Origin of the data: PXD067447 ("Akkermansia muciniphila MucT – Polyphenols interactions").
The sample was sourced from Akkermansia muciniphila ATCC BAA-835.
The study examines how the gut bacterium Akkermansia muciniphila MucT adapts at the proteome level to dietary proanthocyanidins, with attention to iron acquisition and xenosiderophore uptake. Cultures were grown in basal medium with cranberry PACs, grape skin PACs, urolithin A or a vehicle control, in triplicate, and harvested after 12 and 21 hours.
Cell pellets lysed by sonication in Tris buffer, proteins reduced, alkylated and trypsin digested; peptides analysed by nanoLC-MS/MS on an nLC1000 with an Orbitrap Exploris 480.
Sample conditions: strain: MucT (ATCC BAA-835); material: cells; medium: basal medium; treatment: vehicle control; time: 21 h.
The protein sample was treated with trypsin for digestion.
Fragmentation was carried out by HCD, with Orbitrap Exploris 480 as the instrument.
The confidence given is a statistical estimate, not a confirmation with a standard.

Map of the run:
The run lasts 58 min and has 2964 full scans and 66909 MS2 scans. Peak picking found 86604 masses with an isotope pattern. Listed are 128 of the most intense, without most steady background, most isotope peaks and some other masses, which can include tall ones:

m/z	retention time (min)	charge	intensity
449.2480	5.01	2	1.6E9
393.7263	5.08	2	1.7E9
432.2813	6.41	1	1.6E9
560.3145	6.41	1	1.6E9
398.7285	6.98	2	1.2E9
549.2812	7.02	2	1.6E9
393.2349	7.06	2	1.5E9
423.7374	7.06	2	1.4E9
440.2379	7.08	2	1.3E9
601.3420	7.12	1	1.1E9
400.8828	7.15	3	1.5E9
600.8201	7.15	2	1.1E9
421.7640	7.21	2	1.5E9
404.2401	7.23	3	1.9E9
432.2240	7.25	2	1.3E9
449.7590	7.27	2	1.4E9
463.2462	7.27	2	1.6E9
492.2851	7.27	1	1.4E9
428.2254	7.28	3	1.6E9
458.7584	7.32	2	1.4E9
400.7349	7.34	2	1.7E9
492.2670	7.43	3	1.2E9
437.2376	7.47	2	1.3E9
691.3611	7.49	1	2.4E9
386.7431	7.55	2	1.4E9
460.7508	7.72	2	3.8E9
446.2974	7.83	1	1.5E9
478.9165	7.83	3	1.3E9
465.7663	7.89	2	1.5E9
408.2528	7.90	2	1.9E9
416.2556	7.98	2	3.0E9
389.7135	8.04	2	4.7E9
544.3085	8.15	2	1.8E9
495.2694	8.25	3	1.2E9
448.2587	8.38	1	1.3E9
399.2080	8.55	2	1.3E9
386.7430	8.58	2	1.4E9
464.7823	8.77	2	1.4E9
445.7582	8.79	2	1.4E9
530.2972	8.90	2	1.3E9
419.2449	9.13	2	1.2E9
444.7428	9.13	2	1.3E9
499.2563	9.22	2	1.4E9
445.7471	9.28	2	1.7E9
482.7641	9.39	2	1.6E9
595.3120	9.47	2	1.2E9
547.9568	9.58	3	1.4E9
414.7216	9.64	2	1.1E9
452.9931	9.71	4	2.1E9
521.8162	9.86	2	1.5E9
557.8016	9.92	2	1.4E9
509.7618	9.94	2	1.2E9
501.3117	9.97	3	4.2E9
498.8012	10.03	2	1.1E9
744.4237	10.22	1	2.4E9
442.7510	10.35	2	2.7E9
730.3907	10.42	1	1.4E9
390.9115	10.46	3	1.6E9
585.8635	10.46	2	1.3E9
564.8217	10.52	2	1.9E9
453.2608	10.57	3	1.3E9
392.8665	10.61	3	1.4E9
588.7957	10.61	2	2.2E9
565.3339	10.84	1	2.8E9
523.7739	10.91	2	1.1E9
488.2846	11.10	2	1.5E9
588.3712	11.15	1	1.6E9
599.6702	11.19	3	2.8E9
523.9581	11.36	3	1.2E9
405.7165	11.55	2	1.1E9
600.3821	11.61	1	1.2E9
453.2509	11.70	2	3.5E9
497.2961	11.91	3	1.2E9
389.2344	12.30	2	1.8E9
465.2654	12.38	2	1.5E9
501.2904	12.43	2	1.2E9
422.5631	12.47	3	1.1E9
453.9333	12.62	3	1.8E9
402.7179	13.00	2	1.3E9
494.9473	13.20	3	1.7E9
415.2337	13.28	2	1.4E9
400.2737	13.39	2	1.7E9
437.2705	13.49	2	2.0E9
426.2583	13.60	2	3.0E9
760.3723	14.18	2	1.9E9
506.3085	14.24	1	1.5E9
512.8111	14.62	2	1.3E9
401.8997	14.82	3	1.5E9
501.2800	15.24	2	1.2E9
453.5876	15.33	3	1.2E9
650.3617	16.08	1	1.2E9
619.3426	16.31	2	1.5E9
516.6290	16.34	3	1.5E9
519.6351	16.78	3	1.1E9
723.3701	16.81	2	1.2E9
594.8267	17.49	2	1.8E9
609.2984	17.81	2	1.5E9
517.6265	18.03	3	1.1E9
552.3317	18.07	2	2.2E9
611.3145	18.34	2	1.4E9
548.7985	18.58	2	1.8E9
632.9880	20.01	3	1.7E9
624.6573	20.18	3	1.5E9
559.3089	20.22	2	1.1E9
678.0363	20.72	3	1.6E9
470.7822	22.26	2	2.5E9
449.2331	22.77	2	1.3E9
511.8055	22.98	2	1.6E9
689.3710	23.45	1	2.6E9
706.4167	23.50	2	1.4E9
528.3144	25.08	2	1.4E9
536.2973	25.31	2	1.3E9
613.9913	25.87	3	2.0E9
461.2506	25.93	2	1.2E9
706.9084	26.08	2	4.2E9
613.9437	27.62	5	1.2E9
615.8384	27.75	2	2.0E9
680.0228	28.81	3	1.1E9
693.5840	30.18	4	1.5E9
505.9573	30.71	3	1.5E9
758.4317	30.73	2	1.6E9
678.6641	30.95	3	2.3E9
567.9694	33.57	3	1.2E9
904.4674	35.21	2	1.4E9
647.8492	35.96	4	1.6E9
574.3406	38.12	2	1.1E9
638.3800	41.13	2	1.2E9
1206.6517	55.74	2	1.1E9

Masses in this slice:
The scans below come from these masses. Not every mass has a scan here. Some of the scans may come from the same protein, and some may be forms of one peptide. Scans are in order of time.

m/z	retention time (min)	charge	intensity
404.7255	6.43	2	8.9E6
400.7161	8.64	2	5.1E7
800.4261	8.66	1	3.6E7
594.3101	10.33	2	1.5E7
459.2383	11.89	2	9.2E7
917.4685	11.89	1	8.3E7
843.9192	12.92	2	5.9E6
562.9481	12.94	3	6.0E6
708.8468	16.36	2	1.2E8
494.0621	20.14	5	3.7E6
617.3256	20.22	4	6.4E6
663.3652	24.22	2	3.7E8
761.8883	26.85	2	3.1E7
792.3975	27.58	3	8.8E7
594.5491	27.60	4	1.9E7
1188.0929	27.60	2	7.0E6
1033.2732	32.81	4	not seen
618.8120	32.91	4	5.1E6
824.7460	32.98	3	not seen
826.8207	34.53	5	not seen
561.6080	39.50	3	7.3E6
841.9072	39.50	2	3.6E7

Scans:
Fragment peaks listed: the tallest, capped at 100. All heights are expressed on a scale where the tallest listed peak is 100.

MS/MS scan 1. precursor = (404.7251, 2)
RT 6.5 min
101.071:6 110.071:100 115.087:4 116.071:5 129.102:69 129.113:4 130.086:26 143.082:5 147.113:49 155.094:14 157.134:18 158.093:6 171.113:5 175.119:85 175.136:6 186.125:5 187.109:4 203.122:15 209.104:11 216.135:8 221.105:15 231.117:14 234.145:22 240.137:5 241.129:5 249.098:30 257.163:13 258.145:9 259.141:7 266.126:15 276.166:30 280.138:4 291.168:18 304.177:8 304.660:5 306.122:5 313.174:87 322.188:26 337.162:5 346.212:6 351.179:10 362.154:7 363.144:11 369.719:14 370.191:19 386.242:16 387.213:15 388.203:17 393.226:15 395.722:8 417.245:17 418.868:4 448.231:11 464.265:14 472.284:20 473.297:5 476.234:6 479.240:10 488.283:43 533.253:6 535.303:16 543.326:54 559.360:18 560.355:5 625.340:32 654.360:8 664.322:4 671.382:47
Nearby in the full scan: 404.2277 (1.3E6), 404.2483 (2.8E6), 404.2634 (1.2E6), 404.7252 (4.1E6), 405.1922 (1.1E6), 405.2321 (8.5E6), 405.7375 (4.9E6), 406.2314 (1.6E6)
Assignments:
175.119: y1 +R
276.166: y2 +T
472.284: y4 +PV
543.326: y5 +A
671.382: y6 +Q
266.126: b2 +HQ
337.162: b3 +A
158.093: y1-NH3
259.141: y2-NH3
654.360: y6-NH3
249.098: b2-NH3
395.722: prec-H2O++
101.071: imm(Q)
110.071: imm(H)
129.113: imm(R)
Assignment: HQAPVTR (99%)
Protein: Glutamine--tRNA ligase (glnS, B2UNE7)

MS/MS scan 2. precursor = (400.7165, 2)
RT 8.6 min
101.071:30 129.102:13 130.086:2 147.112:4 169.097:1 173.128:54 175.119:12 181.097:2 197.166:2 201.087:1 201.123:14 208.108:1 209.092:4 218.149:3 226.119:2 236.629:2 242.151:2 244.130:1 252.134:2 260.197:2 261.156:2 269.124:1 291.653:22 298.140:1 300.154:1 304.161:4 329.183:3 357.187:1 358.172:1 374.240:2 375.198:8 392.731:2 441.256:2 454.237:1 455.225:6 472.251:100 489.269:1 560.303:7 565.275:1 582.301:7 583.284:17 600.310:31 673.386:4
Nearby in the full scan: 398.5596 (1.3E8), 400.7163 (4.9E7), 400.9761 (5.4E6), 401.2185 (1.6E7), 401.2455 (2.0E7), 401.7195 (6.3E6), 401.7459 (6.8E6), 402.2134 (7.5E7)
Assignments:
175.119: y1 +R
304.161: y2 +E
375.198: y3 +A
472.251: y4 +P
236.629: y4++
600.310: y5 +Q
201.123: b2 +SL
329.183: b3 +Q
357.187: y3-H2O
358.172: y3-NH3
454.237: y4-H2O
455.225: y4-NH3
582.301: y5-H2O
583.284: y5-NH3
291.653: y5-H2O++
173.128: a2
169.097: internal PA
201.087: internal AE
226.119: internal QP
242.151: internal LQ
298.140: internal PAE
101.071: imm(Q)
Assignment: SLQPAER (99%)
Protein: Glutamine--tRNA ligase (glnS, B2UNE7)
Probably co-isolated: KIADLNK, 2+, precursor 401.25. Ions: y1 147.112, y2 261.156, y3 374.240, y4 489.269, y5 560.303, y6 673.386

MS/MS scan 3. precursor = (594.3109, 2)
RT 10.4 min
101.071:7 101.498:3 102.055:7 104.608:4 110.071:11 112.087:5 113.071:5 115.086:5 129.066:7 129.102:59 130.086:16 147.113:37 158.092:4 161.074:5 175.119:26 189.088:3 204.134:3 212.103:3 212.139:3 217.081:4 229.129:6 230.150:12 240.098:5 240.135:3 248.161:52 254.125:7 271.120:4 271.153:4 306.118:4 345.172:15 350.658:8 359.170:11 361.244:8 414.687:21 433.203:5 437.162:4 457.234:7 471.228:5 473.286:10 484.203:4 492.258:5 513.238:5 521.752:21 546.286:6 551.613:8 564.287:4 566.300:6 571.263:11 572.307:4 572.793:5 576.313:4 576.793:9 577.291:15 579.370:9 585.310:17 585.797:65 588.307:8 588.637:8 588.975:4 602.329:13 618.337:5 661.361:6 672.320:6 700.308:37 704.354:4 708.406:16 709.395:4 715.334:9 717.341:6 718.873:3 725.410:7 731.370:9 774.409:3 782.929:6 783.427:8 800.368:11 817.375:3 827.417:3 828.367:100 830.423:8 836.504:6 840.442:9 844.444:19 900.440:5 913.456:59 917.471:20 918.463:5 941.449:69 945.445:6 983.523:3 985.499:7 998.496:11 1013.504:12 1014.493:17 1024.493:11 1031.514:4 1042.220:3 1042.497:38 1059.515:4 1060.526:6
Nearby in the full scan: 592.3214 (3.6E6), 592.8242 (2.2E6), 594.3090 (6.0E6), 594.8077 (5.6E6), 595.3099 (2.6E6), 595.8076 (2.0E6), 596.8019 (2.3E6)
Assignments:
175.119: y1 +R
473.286: y4 +NLA
602.329: y5 +E
731.370: y6 +E
830.423: y7 +V
917.471: y8 +S
271.153: b2 +NR
715.334: b6
1013.504: b9 +NLA
158.092: y1-NH3
229.129: y2-NH3
900.440: y8-NH3
254.125: b2-NH3
585.310: prec-H2O++
585.797: prec-NH3++
102.055: imm(E)
112.087: imm(R-NH3)
Assignment: NRSVEENLAR (99%)
Protein: Glutamine--tRNA ligase (glnS, B2UNE7)

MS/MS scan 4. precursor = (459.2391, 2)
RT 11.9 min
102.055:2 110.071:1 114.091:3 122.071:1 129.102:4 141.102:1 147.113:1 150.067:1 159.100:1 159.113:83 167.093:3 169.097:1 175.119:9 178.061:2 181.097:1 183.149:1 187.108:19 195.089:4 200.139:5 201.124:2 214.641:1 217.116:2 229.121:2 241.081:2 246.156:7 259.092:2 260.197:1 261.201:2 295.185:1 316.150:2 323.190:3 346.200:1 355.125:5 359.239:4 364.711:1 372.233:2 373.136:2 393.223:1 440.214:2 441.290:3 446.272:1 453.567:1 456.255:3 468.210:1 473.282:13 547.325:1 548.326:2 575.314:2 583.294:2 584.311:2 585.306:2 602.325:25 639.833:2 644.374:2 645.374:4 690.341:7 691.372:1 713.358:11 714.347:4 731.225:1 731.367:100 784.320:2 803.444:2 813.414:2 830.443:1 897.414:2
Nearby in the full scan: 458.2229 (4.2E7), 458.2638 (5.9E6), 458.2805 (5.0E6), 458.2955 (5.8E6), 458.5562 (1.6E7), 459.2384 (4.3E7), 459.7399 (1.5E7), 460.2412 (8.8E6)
Compared with scan 3, the neutral mass is about 270.14 Da lighter. Shared peaks include that scan's y1, y4, y5 and y6.
Assignments:
175.119: y1 +R
246.156: y2 +A
359.239: y3 +L
473.282: y4 +N
602.325: y5 +E
731.367: y6 +E
830.443: y7 +V
187.108: b2 +SV
316.150: b3 +E
456.255: y4-NH3
584.311: y5-H2O
713.358: y6-H2O
714.347: y6-NH3
813.414: y7-NH3
169.097: b2-H2O
159.113: a2
241.081: internal EE-H2O
259.092: internal EE
355.125: internal EEN-H2O
373.136: internal EEN
102.055: imm(E)
Assignment: SVEENLAR (99%)
Protein: Glutamine--tRNA ligase (glnS, B2UNE7)

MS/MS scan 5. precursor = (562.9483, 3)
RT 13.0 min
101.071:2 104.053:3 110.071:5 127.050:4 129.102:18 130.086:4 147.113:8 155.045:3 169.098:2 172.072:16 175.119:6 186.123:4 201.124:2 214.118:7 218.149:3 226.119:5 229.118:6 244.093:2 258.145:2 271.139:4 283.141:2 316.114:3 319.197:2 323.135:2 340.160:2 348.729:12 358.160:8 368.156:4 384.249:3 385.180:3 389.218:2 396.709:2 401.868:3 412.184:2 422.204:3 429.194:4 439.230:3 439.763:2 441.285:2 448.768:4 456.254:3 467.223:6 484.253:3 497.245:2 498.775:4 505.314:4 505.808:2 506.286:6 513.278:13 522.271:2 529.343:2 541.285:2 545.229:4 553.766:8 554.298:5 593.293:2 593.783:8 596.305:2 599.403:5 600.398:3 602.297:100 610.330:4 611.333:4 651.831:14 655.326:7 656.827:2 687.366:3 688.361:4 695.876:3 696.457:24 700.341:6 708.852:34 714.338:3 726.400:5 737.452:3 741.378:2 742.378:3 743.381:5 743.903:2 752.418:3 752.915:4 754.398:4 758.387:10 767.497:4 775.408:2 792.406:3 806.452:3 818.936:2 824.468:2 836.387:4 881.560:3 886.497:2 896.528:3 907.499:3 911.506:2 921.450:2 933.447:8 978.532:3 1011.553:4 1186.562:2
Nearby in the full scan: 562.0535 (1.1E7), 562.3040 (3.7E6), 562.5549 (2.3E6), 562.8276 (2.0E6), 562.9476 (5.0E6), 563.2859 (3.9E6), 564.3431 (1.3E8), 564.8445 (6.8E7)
Assignments:
175.119: y1 +R
792.406: y6
396.709: y6++
921.450: y7 +E
553.766: y9++ +GQ
602.297: y10++ +P
651.831: y11++ +V
708.852: y12++ +N
758.387: y13++ +V
172.072: b2 +GN
271.139: b3 +V
385.180: b4 +N
484.253: b5 +V
1186.562: y10-NH3
593.293: y10-H2O++
593.783: y10-NH3++
700.341: y12-NH3++
155.045: b2-NH3
368.156: b4-NH3
467.223: b5-NH3
456.254: a5
186.123: internal NV-CO
214.118: internal NV
283.141: internal PGQ
412.184: internal PGQE
101.071: imm(Q)
Assignment: GNVNVPGQESPYRNR (99%)
Protein: Glutamine--tRNA ligase (glnS, B2UNE7)
Probably co-isolated: DQPRVPITAK, 2+, precursor 562.83. Ions: y1 147.113, y2 218.149, b2 244.093, y3 319.197, b4 497.245, b7 806.452, y8 881.560, b8 907.499, b9 978.532

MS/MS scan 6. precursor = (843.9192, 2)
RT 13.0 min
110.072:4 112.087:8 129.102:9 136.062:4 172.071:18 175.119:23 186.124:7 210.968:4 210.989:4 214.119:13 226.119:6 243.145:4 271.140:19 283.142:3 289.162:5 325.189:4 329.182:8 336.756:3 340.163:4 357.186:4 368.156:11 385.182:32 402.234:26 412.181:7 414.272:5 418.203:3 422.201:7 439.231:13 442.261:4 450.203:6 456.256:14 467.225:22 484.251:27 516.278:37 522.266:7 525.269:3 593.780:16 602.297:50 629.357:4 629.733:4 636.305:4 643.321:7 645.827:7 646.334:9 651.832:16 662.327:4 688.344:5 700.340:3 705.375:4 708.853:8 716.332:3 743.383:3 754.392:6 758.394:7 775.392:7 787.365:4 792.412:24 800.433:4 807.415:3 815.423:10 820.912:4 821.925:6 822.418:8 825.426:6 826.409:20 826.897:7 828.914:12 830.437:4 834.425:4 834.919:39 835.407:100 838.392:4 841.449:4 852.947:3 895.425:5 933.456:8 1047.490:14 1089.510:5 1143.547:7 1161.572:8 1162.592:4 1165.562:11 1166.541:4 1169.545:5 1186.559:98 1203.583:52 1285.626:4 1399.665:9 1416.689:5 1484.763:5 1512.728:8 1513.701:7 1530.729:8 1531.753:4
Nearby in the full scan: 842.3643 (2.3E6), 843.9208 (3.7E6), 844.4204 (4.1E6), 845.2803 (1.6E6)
The same neutral mass as scan 5, at another charge and at about the same time. The peaks in common include that scan's b4, b5, y1, y6, y10++, y11++, y12++ and y13++.
Assignments:
175.119: y1 +R
289.162: y2 +N
705.375: y5 +PYR
792.412: y6 +S
1203.583: y10
602.297: y10++
651.832: y11++ +V
1416.689: y12 +N
708.853: y12++
758.394: y13++ +V
172.071: b2 +GN
271.140: b3 +V
385.182: b4 +N
484.251: b5 +V
895.425: b9
1512.728: b14
688.344: y5-NH3
775.392: y6-NH3
1089.510: y9-NH3
1186.559: y10-NH3
593.780: y10-NH3++
1285.626: y11-NH3
643.321: y11-NH3++
1399.665: y12-NH3
700.340: y12-NH3++
368.156: b4-NH3
467.225: b5-NH3
243.145: a3
357.186: a4
456.256: a5
834.919: prec-H2O++
835.407: prec-NH3++
186.124: internal NV-CO
214.119: internal NV
283.142: internal PGQ
412.181: internal PGQE
112.087: imm(R-NH3)
Assignment: GNVNVPGQESPYRNR (99%)
Protein: Glutamine--tRNA ligase (glnS, B2UNE7)

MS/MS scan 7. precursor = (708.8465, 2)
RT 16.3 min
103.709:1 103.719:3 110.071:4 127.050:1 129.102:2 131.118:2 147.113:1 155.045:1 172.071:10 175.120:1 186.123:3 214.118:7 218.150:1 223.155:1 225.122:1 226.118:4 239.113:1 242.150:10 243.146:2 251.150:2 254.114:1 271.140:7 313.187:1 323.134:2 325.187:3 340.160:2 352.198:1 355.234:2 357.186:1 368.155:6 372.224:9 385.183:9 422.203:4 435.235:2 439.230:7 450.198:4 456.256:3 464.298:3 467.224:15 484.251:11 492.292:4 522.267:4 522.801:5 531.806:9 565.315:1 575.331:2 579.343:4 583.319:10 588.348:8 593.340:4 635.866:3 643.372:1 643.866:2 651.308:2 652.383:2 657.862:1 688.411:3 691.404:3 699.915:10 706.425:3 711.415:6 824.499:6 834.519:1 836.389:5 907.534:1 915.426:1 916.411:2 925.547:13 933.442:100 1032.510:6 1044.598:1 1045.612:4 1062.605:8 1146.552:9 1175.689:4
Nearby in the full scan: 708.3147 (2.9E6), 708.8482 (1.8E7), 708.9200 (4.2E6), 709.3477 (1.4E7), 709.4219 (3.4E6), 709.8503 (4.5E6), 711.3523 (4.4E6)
Compared with scan 5, this peptide measures about 270.14 Da lighter. Recurring here: scan 5's b2, b3, b4, b5 and y1. Shifted by that mass, divided by the ion's charge: that scan's y6 to 522.267 (y4 here), y7 to 651.308 (y5 here), y10++ to 467.224 (y8++ here).
Assignments:
175.120: y1 +R
435.235: y3 +PY
522.267: y4 +S
651.308: y5 +E
836.389: y7 +GQ
933.442: y8 +P
467.224: y8++
1032.510: y9 +V
1146.552: y10 +N
172.071: b2 +GN
271.140: b3 +V
385.183: b4 +N
484.251: b5 +V
915.426: y8-H2O
916.411: y8-NH3
155.045: b2-NH3
254.114: b3-NH3
368.155: b4-NH3
243.146: a3
357.186: a4
456.256: a5
186.123: internal NV-CO
214.118: internal NV
313.187: internal VNV
Assignment: GNVNVPGQESPYR (99%)
Protein: Glutamine--tRNA ligase (glnS, B2UNE7)
Probably co-isolated: LQLHTIKPNPGAK, 2+, precursor 708.92. Ions: y1 147.113, y2 218.150, b2 242.150, b3 355.234, y4 372.224, b4 492.292, y6 583.319, b5 593.340, b6 706.425, y7 711.415, y8 824.499, b7 834.519, y9 925.547, b9 1045.612, y10 1062.605, y11 1175.689

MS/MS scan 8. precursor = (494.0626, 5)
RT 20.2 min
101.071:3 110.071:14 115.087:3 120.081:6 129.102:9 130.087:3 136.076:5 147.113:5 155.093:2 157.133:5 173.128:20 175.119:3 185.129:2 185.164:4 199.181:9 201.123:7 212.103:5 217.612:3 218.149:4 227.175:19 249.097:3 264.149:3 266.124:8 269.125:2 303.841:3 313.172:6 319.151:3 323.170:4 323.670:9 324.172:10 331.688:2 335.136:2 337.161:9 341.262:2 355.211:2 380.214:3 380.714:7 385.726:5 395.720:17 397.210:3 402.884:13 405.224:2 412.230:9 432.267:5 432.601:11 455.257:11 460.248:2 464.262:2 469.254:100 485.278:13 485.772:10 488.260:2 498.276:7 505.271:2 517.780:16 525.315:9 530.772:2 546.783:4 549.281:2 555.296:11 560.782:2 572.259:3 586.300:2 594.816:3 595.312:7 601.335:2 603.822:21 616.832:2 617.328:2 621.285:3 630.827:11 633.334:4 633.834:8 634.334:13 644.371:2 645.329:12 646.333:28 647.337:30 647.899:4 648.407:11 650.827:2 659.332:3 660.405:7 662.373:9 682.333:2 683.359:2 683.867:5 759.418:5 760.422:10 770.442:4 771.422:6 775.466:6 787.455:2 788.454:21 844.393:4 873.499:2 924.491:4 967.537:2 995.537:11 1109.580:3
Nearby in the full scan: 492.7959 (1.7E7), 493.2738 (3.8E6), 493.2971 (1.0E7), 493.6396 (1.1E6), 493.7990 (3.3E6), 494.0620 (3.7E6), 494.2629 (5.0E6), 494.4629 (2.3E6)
Assignments:
147.113: y1 +K
218.149: y2 +A
355.211: y3 +H
412.230: y4 +G
525.315: y5 +I
662.373: y6 +H
331.688: y6++
995.537: y9 +GYL
498.276: y9++
1109.580: y10 +N
555.296: y10++
603.822: y11++ +P
402.884: y11+++
266.124: b2 +HQ
337.161: b3 +A
217.612: b4++ +P
634.334: b6 +VT
395.720: b7++ +R
264.149: b7+++
469.254: b8++ +F
313.172: b8+++
517.780: b9++ +P
630.827: b11++ +PE
129.102: y1-H2O
130.087: y1-NH3
201.123: y2-NH3
546.783: y10-NH3++
595.312: y11-NH3++
659.332: y12-H2O++
249.097: b2-NH3
319.151: b3-H2O
460.248: b8-H2O++
617.328: prec++++
212.103: internal PN
269.125: internal PNG
335.136: internal NGY
405.224: internal TRF
682.333: internal PNGYLH
101.071: imm(Q)
110.071: imm(H)
120.081: imm(F)
136.076: imm(Y)
Assignment: HQAPVTRFPPEPNGYLHIGHAK (99%)
Protein: Glutamine--tRNA ligase (glnS, B2UNE7)

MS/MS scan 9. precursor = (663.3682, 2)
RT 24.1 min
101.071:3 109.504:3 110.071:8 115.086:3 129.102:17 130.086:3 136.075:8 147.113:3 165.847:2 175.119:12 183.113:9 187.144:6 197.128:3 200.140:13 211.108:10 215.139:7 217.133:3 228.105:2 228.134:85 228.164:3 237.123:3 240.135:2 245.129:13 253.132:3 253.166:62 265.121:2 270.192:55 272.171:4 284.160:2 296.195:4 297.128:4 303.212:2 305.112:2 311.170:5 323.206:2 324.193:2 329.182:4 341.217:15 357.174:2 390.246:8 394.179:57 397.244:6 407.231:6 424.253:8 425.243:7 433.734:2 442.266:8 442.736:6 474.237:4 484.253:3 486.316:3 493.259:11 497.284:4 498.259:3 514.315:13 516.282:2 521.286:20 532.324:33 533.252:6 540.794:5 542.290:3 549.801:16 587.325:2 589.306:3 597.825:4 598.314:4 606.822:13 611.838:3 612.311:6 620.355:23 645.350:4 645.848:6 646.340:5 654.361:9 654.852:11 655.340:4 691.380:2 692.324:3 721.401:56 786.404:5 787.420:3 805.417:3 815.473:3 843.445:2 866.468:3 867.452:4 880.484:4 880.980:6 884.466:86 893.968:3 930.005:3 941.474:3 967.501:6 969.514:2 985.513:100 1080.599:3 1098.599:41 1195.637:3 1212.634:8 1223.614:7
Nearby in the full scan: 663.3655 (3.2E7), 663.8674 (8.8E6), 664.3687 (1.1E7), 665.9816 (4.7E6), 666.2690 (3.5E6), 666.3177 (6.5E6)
Assignments:
175.119: y1 +R
303.212: y2 +K
390.246: y3 +S
521.286: y4 +M
620.355: y5 +V
721.401: y6 +T
884.466: y7 +Y
442.736: y7++
985.513: y8 +T
493.259: y8++
1098.599: y9 +L
549.801: y9++
1212.634: y10 +N
606.822: y10++
228.134: b2 +LN
341.217: b3 +L
442.266: b4 +T
433.734: y7-H2O++
967.501: y8-H2O
484.253: y8-H2O++
540.794: y9-H2O++
597.825: y10-H2O++
598.314: y10-NH3++
211.108: b2-NH3
323.206: b3-H2O
324.193: b3-NH3
424.253: b4-H2O
425.243: b4-NH3
200.140: a2
654.361: prec-H2O++
654.852: prec-NH3++
187.144: internal LT-CO
197.128: internal LT-H2O
215.139: internal LT
311.170: internal NLT-H2O
329.182: internal NLT
136.075: imm(Y)
Assignment: LNLTYTVMSKR (99%)
Protein: Glutamine--tRNA ligase (glnS, B2UNE7)

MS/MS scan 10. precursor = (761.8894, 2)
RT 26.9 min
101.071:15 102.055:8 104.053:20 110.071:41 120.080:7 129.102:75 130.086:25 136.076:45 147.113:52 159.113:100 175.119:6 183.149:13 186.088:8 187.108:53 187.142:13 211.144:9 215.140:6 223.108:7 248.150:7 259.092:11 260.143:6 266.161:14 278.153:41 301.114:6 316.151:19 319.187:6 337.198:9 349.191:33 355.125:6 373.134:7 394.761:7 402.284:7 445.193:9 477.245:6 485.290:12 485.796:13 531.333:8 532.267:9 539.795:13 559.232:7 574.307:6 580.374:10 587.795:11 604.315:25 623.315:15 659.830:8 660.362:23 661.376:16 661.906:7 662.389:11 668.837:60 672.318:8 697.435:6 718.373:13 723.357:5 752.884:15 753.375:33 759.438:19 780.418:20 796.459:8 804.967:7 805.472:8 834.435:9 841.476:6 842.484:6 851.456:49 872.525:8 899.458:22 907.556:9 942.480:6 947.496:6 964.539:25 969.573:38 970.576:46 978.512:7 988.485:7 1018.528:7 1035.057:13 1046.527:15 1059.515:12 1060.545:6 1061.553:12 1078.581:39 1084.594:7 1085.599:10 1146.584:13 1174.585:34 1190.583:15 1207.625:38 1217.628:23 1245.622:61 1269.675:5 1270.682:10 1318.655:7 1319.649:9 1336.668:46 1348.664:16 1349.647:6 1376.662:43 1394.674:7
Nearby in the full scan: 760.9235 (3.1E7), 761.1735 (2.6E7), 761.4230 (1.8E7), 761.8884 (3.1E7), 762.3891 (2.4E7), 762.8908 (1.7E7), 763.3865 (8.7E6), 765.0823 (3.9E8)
Compared with scan 4, this peptide measures about 605.30 Da heavier. The peaks in common include that scan's b2 and b3. Moved by the same mass: scan 4's y1 to 780.418 (y6 here), y2 to 851.456 (y7 here), y3 to 964.539 (y8 here), y4 to 1078.581 (y9 here), y5 to 1207.625 (y10 here).
Assignments:
147.113: y1 +K
278.153: y2 +M
349.191: y3 +A
477.245: y4 +Q
780.418: y6 +RF
851.456: y7 +A
964.539: y8 +L
1078.581: y9 +N
539.795: y9++
1207.625: y10 +E
604.315: y10++
1336.668: y11 +E
668.837: y11++
718.373: y12++ +V
187.108: b2 +SV
316.151: b3 +E
445.193: b4 +E
559.232: b5 +N
672.318: b6 +L
899.458: b8 +AR
1046.527: b9 +F
1174.585: b10 +Q
587.795: b10++
1245.622: b11 +A
623.315: b11++
1376.662: b12 +M
129.102: y1-H2O
130.086: y1-NH3
260.143: y2-H2O
834.435: y7-NH3
1061.553: y9-NH3
1318.655: y11-H2O
1319.649: y11-NH3
659.830: y11-H2O++
159.113: a2
1018.528: a9
1146.584: a10
1217.628: a11
1348.664: a12
752.884: prec-H2O++
753.375: prec-NH3++
259.092: internal EE
355.125: internal EEN-H2O
373.134: internal EEN
101.071: imm(Q)
102.055: imm(E)
104.053: imm(M)
120.080: imm(F)
Assignment: SVEENLARFQAMK (99%)
Protein: Glutamine--tRNA ligase (glnS, B2UNE7)
Probably co-isolated: HKAPIKLITGVYAQSYGQDPLVEEVRK, 4+, precursor 760.67. Ions: b2 266.161, b3 337.198, y3 402.284, y6 759.438, y7 872.525, y8 969.573, y9 1084.594, y11 1269.675

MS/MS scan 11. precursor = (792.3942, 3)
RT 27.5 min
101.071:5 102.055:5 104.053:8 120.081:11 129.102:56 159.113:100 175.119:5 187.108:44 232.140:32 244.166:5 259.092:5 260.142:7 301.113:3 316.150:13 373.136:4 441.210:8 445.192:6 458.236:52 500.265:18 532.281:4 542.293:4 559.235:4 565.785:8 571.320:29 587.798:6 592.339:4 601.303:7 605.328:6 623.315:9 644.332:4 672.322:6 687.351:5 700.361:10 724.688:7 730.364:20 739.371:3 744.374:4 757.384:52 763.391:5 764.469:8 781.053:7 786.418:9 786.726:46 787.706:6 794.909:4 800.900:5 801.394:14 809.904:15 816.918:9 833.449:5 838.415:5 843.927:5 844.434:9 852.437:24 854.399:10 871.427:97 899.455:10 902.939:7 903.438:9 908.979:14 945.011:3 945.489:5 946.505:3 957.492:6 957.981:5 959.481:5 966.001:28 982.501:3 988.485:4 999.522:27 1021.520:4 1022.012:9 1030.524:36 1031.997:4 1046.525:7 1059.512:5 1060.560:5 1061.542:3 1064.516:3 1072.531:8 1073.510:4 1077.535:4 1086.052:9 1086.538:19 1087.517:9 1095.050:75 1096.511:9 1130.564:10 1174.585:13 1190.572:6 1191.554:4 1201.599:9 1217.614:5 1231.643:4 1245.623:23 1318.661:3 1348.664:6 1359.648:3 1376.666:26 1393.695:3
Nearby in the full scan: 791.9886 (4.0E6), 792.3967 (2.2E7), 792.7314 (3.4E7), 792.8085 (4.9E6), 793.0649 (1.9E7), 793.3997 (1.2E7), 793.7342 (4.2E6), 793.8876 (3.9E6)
Relative to scan 10, this peptide measures about 852.40 Da heavier. The peaks in common include that scan's b6, b8, b9, b10, b10++, b11, b11++ and b12. Shifted by that mass, divided by the ion's charge: scan 10's y1 to 999.522 (y9 here), y2 to 1130.564 (y10 here), y3 to 1201.599 (y11 here), y9++ to 966.001 (y17++ here), y10++ to 1030.524 (y18++ here).
Assignments:
175.119: y1 +R
232.140: y2 +G
458.236: y4 +PE
571.320: y5 +I
700.361: y6 +E
757.384: y7 +G
871.427: y8 +N
999.522: y9 +K
500.265: y9++
1130.564: y10 +M
565.785: y10++
1201.599: y11 +A
601.303: y11++
816.918: y14++ +RFQ
852.437: y15++ +A
908.979: y16++ +L
966.001: y17++ +N
1030.524: y18++ +E
687.351: y18+++
1095.050: y19++ +E
730.364: y19+++
763.391: y20+++ +V
187.108: b2 +SV
316.150: b3 +E
445.192: b4 +E
559.235: b5 +N
672.322: b6 +L
899.455: b8 +AR
1046.525: b9 +F
1174.585: b10 +Q
587.798: b10++
1245.623: b11 +A
623.315: b11++
1376.666: b12 +M
809.904: b14++ +KN
838.415: b15++ +G
902.939: b16++ +E
959.481: b17++ +I
1072.531: b19++ +PE
441.210: y4-NH3
739.371: y7-H2O
854.399: y8-NH3
982.501: y9-NH3
843.927: y15-NH3++
957.492: y17-NH3++
1021.520: y18-H2O++
1022.012: y18-NH3++
1086.538: y19-NH3++
1359.648: b12-NH3
744.374: b13-NH3++
800.900: b14-H2O++
801.394: b14-NH3++
159.113: a2
1348.664: a12
786.726: prec-NH3+++
259.092: internal EE
260.142: internal MK
301.113: internal NGE
373.136: internal EEN
101.071: imm(Q)
102.055: imm(E)
104.053: imm(M)
120.081: imm(F)
844.434: y15-NH3++ isotope
903.438: b16++ isotope
Assignment: SVEENLARFQAMKNGEIPEGR (90%)
Protein: Glutamine--tRNA ligase (glnS, B2UNE7)

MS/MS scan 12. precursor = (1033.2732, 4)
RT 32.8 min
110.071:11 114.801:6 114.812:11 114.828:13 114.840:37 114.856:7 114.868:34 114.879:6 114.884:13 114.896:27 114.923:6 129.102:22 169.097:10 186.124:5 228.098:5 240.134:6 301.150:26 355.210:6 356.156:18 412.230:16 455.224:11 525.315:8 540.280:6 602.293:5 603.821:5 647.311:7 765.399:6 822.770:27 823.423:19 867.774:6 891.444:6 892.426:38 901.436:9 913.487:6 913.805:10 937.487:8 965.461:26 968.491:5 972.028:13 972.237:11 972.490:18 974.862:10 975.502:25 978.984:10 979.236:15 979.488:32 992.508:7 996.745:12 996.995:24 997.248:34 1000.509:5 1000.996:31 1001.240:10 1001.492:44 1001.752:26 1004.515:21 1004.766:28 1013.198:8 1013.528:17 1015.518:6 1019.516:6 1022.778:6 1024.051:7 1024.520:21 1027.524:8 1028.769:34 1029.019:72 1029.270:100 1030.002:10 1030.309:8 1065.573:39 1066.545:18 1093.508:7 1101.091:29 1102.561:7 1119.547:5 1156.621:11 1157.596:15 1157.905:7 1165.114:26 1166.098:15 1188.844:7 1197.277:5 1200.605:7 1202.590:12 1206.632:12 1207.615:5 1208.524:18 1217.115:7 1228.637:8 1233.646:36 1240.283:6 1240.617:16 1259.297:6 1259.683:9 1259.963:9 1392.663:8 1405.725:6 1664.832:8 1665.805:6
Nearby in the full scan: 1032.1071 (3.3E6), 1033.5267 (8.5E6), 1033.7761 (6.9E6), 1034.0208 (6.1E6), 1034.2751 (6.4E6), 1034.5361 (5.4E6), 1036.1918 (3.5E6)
Relative to scan 8, the neutral mass is about 1663.79 Da heavier. Shared peaks include scan 8's y3, y4, y5 and y11++. Shifted by that mass, divided by the ion's charge: that scan's b8+++ to 867.774 (b23+++ here).
Assignments:
355.210: y3 +HAK
412.230: y4 +G
525.315: y5 +I
1206.632: y11
603.821: y11++
765.399: y14++ +PPE
1065.573: y19++
1101.091: y20++ +A
1165.114: y21++ +Q
1233.646: y22++ +H
822.770: y22+++
913.487: y25+++ +SGK
974.862: y27+++ +LA
1013.198: y28+++ +D
1004.515: y36++++
647.311: b5
891.444: b7 +MI
1093.508: b9 +SD
1208.524: b10 +D
1392.663: b12 +LA
901.436: b16++
965.461: b17++ +Q
1000.996: b18++ +A
867.774: b23+++
975.502: b26+++ +PPE
1202.590: b32+++
1240.283: b33+++ +I
1259.297: b34+++ +G
129.102: y1-H2O
1156.621: y21-NH3++
892.426: b16-H2O++
1028.769: prec-H2O++++
1029.019: prec-NH3++++
110.071: imm(H)
1001.492: b18++ isotope
1004.766: y36++++ isotope
1013.528: y28+++ isotope
1029.270: prec-NH3++++ isotope
1240.617: b33+++ isotope
Assignment: DFIRDMISDDLASGKHQAPVTRFPPEPNGYLHIGHAK (90%)
Protein: Glutamine--tRNA ligase (glnS, B2UNE7)

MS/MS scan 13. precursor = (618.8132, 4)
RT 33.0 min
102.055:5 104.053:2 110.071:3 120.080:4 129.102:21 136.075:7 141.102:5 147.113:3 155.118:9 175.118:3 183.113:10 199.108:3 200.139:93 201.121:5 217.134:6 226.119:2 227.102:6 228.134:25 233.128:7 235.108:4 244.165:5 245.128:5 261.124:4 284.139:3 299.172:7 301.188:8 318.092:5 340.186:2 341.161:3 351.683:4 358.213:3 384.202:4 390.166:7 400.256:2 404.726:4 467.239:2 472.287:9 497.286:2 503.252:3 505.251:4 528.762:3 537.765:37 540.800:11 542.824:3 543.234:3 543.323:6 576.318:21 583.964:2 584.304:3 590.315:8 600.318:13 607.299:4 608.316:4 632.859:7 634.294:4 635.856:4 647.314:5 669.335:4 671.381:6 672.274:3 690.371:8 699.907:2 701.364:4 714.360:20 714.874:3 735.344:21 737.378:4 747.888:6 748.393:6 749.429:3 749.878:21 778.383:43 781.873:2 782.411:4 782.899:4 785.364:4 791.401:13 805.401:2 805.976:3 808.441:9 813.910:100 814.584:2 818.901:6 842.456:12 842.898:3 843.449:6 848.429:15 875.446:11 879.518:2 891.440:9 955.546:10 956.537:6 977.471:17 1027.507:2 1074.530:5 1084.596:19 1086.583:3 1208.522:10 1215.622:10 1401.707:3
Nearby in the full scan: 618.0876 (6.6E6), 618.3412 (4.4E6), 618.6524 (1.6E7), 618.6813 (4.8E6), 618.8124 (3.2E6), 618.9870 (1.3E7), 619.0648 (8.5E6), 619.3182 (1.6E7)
Relative to scan 12, this peptide measures about 1657.84 Da lighter. The peaks in common include that scan's b5, b7 and b10. Moved by the same mass, divided by the ion's charge: scan 12's y22++ to 404.726 (y7++ here).
Assignments:
175.118: y1 +R
472.287: y4 +PVT
543.323: y5 +A
671.381: y6 +Q
808.441: y7 +H
404.726: y7++
497.286: y9++ +GK
540.800: y10++ +S
576.318: y11++ +A
632.859: y12++ +L
690.371: y13++ +D
747.888: y14++ +D
791.401: y15++ +S
737.378: y20+++
647.314: b5
891.440: b7 +MI
1208.522: b10 +SDD
228.134: y4-NH3++
235.108: a2
318.092: internal SDD
104.053: imm(M)
110.071: imm(H)
120.080: imm(F)
748.393: y14++ isotope
Assignment: DFIRDMISDDLASGKHQAPVTR (99%)
Protein: Glutamine--tRNA ligase (glnS, B2UNE7)
Probably co-isolated: NIAGPWMELKNPCVGPK, 3+, precursor 618.65. Ions: y1 147.113, y2 244.165, b3 299.172, y3 301.188, y4 400.256, y6 600.318, y7 714.360, y8 842.456, y11 1215.622, y12 1401.707

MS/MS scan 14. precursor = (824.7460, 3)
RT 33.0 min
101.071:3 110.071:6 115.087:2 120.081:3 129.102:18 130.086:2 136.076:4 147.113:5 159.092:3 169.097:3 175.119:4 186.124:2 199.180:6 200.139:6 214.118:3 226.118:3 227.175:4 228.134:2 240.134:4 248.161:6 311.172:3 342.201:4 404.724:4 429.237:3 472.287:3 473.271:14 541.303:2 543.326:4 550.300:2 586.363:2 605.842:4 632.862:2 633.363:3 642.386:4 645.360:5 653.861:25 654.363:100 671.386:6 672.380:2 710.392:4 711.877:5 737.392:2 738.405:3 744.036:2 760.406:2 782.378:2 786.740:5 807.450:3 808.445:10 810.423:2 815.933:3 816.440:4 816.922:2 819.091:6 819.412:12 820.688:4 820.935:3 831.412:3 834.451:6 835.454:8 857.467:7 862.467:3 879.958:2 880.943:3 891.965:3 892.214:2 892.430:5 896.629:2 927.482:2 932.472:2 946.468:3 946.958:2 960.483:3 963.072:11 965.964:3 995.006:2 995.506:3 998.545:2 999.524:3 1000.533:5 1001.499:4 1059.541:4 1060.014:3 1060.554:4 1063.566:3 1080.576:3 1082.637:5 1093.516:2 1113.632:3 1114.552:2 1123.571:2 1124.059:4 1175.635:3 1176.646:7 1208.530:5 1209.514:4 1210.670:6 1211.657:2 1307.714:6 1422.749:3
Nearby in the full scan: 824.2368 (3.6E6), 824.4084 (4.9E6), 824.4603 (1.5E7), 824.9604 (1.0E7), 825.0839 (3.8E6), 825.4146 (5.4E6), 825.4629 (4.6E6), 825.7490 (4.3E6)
The same neutral mass as scan 13, in a different charge state and at about the same time. Shared peaks include that scan's b10, y1, y4, y5, y6, y7, y7++ and y12++.
Assignments:
175.119: y1 +R
472.287: y4 +PVT
543.326: y5 +A
671.386: y6 +Q
808.445: y7 +H
404.724: y7++
1080.576: y10 +SGK
632.862: y12++ +LA
1093.516: b9
1208.530: b10 +D
228.134: y4-NH3++
654.363: y6-NH3
1063.566: y10-NH3
892.430: b16-H2O++
101.071: imm(Q)
110.071: imm(H)
120.081: imm(F)
633.363: y12++ isotope
Assignment: DFIRDMISDDLASGKHQAPVTR (90%)
Protein: Glutamine--tRNA ligase (glnS, B2UNE7)
Probably co-isolated: LLDPPLHEFLPQTK, 2+, precursor 824.46. Ions: y1 147.113, b2 227.175, y2 248.161, b3 342.201, y4 473.271, y7 862.467, y8 999.524

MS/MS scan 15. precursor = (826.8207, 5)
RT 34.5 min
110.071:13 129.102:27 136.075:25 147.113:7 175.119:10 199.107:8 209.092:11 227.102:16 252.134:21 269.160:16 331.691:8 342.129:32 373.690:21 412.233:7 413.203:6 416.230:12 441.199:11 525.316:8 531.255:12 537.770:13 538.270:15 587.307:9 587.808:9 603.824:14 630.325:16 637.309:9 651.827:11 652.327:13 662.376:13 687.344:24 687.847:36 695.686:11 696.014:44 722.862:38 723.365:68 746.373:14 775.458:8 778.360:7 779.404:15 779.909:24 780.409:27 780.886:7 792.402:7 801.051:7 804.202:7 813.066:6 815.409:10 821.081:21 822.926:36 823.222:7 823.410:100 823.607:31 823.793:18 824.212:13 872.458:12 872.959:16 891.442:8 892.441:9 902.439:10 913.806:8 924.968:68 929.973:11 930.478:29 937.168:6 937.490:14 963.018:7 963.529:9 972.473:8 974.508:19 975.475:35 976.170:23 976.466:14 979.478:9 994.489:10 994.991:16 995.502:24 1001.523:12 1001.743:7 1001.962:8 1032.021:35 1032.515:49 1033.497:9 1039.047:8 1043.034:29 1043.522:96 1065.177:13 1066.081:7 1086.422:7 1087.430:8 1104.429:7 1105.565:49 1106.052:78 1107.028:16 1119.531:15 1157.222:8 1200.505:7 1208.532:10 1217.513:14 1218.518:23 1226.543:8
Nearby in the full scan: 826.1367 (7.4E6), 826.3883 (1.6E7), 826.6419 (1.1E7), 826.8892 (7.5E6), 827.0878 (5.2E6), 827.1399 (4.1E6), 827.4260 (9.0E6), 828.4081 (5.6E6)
The same neutral mass as scan 12, in a different charge state, but 2 min later. Shared peaks include that scan's b7, b10, y4, y5 and y11++.
Assignments:
147.113: y1 +K
412.233: y4 +GHA
525.316: y5 +I
662.376: y6 +H
331.691: y6++
775.458: y7 +L
603.824: y11++
937.168: y26+++
778.360: b6
891.442: b7 +I
1208.532: b10 +SDD
975.475: b26+++
129.102: y1-H2O
892.441: b16-H2O++
823.222: prec-H2O^5
823.410: prec-NH3^5
110.071: imm(H)
136.075: imm(Y)
823.607: prec-NH3^5 isotope
Assignment: DFIRDMISDDLASGKHQAPVTRFPPEPNGYLHIGHAK (90%)
Protein: Glutamine--tRNA ligase (glnS, B2UNE7)

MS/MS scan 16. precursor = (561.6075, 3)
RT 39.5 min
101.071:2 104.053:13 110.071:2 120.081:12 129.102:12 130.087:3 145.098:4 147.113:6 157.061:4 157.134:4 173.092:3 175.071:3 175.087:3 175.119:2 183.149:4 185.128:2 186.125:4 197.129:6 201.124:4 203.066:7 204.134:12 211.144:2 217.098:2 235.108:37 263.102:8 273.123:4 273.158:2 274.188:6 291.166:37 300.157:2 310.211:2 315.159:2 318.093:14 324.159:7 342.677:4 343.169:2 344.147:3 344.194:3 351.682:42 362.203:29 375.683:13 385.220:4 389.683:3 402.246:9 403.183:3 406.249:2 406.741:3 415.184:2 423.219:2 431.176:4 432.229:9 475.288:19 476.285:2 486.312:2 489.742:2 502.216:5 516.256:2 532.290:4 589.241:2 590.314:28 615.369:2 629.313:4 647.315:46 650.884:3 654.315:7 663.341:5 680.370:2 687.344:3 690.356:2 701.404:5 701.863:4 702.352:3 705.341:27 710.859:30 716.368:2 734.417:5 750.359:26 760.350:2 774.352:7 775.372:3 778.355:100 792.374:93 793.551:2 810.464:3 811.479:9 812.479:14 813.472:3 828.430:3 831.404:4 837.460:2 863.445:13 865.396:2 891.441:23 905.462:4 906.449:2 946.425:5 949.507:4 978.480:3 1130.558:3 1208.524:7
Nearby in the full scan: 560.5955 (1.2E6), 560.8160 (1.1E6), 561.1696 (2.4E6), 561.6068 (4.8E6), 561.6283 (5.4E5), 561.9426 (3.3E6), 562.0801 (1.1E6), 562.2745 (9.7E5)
Relative to scan 13, the neutral mass is about 789.42 Da lighter. The peaks in common include scan 13's b5, b7 and b10.
Assignments:
147.113: y1 +K
204.134: y2 +G
291.166: y3 +S
362.203: y4 +A
475.288: y5 +L
590.314: y6 +D
705.341: y7 +D
792.374: y8 +S
905.462: y9 +I
654.315: y12++ +RDM
710.859: y13++ +I
263.102: b2 +DF
532.290: b4 +IR
647.315: b5 +D
324.159: b5++
778.355: b6 +M
389.683: b6++
891.441: b7 +I
978.480: b8 +S
489.742: b8++
1208.524: b10 +DD
129.102: y1-H2O
130.087: y1-NH3
186.125: y2-H2O
273.158: y3-H2O
344.194: y4-H2O
173.092: y4-NH3++
702.352: y13-NH3++
315.159: b5-H2O++
760.350: b6-H2O
235.108: a2
750.359: a6
863.445: a7
157.134: internal LA-CO
175.071: internal SD-CO
185.128: internal LA
201.124: internal IS
203.066: internal SD
300.157: internal DLA
318.093: internal SDD
344.147: internal DDL
385.220: internal IRD
415.184: internal DDLA
431.176: internal ISDD
104.053: imm(M)
120.081: imm(F)
Assignment: DFIRDMISDDLASGK (99%)
Protein: Glutamine--tRNA ligase (glnS, B2UNE7)

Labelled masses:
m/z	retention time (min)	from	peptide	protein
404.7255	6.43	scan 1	HQAPVTR	glnS
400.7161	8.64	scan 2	SLQPAER	glnS
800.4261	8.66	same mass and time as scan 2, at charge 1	SLQPAER	glnS
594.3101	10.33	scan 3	NRSVEENLAR	glnS
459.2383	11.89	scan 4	SVEENLAR	glnS
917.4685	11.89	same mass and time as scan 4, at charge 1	SVEENLAR	glnS
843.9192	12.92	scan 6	GNVNVPGQESPYRNR	glnS
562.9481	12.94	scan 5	GNVNVPGQESPYRNR	glnS
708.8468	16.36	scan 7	GNVNVPGQESPYR	glnS
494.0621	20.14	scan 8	HQAPVTRFPPEPNGYLHIGHAK	glnS
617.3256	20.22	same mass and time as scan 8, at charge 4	HQAPVTRFPPEPNGYLHIGHAK	glnS
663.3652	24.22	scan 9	LNLTYTVMSKR	glnS
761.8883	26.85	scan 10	SVEENLARFQAMK	glnS
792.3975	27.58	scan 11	SVEENLARFQAMKNGEIPEGR	glnS
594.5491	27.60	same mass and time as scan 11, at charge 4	SVEENLARFQAMKNGEIPEGR	glnS
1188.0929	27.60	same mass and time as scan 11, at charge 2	SVEENLARFQAMKNGEIPEGR	glnS
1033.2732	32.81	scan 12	DFIRDMISDDLASGKHQAPVTRFPPEPNGYLHIGHAK	glnS
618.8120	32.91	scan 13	DFIRDMISDDLASGKHQAPVTR	glnS
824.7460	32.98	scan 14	DFIRDMISDDLASGKHQAPVTR	glnS
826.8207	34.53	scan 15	DFIRDMISDDLASGKHQAPVTRFPPEPNGYLHIGHAK	glnS
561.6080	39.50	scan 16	DFIRDMISDDLASGK	glnS
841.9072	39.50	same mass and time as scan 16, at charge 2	DFIRDMISDDLASGK	glnS

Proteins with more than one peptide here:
- Scans 1, 2, 3, 4, 5, 6, 7, 8, 9, 10, 11, 12, 13, 14, 15 and 16: 13 peptides of Glutamine--tRNA ligase (glnS, B2UNE7). These scans cover residues 2-8, 10-46, 136-171 and 263-273 of its 559 residues.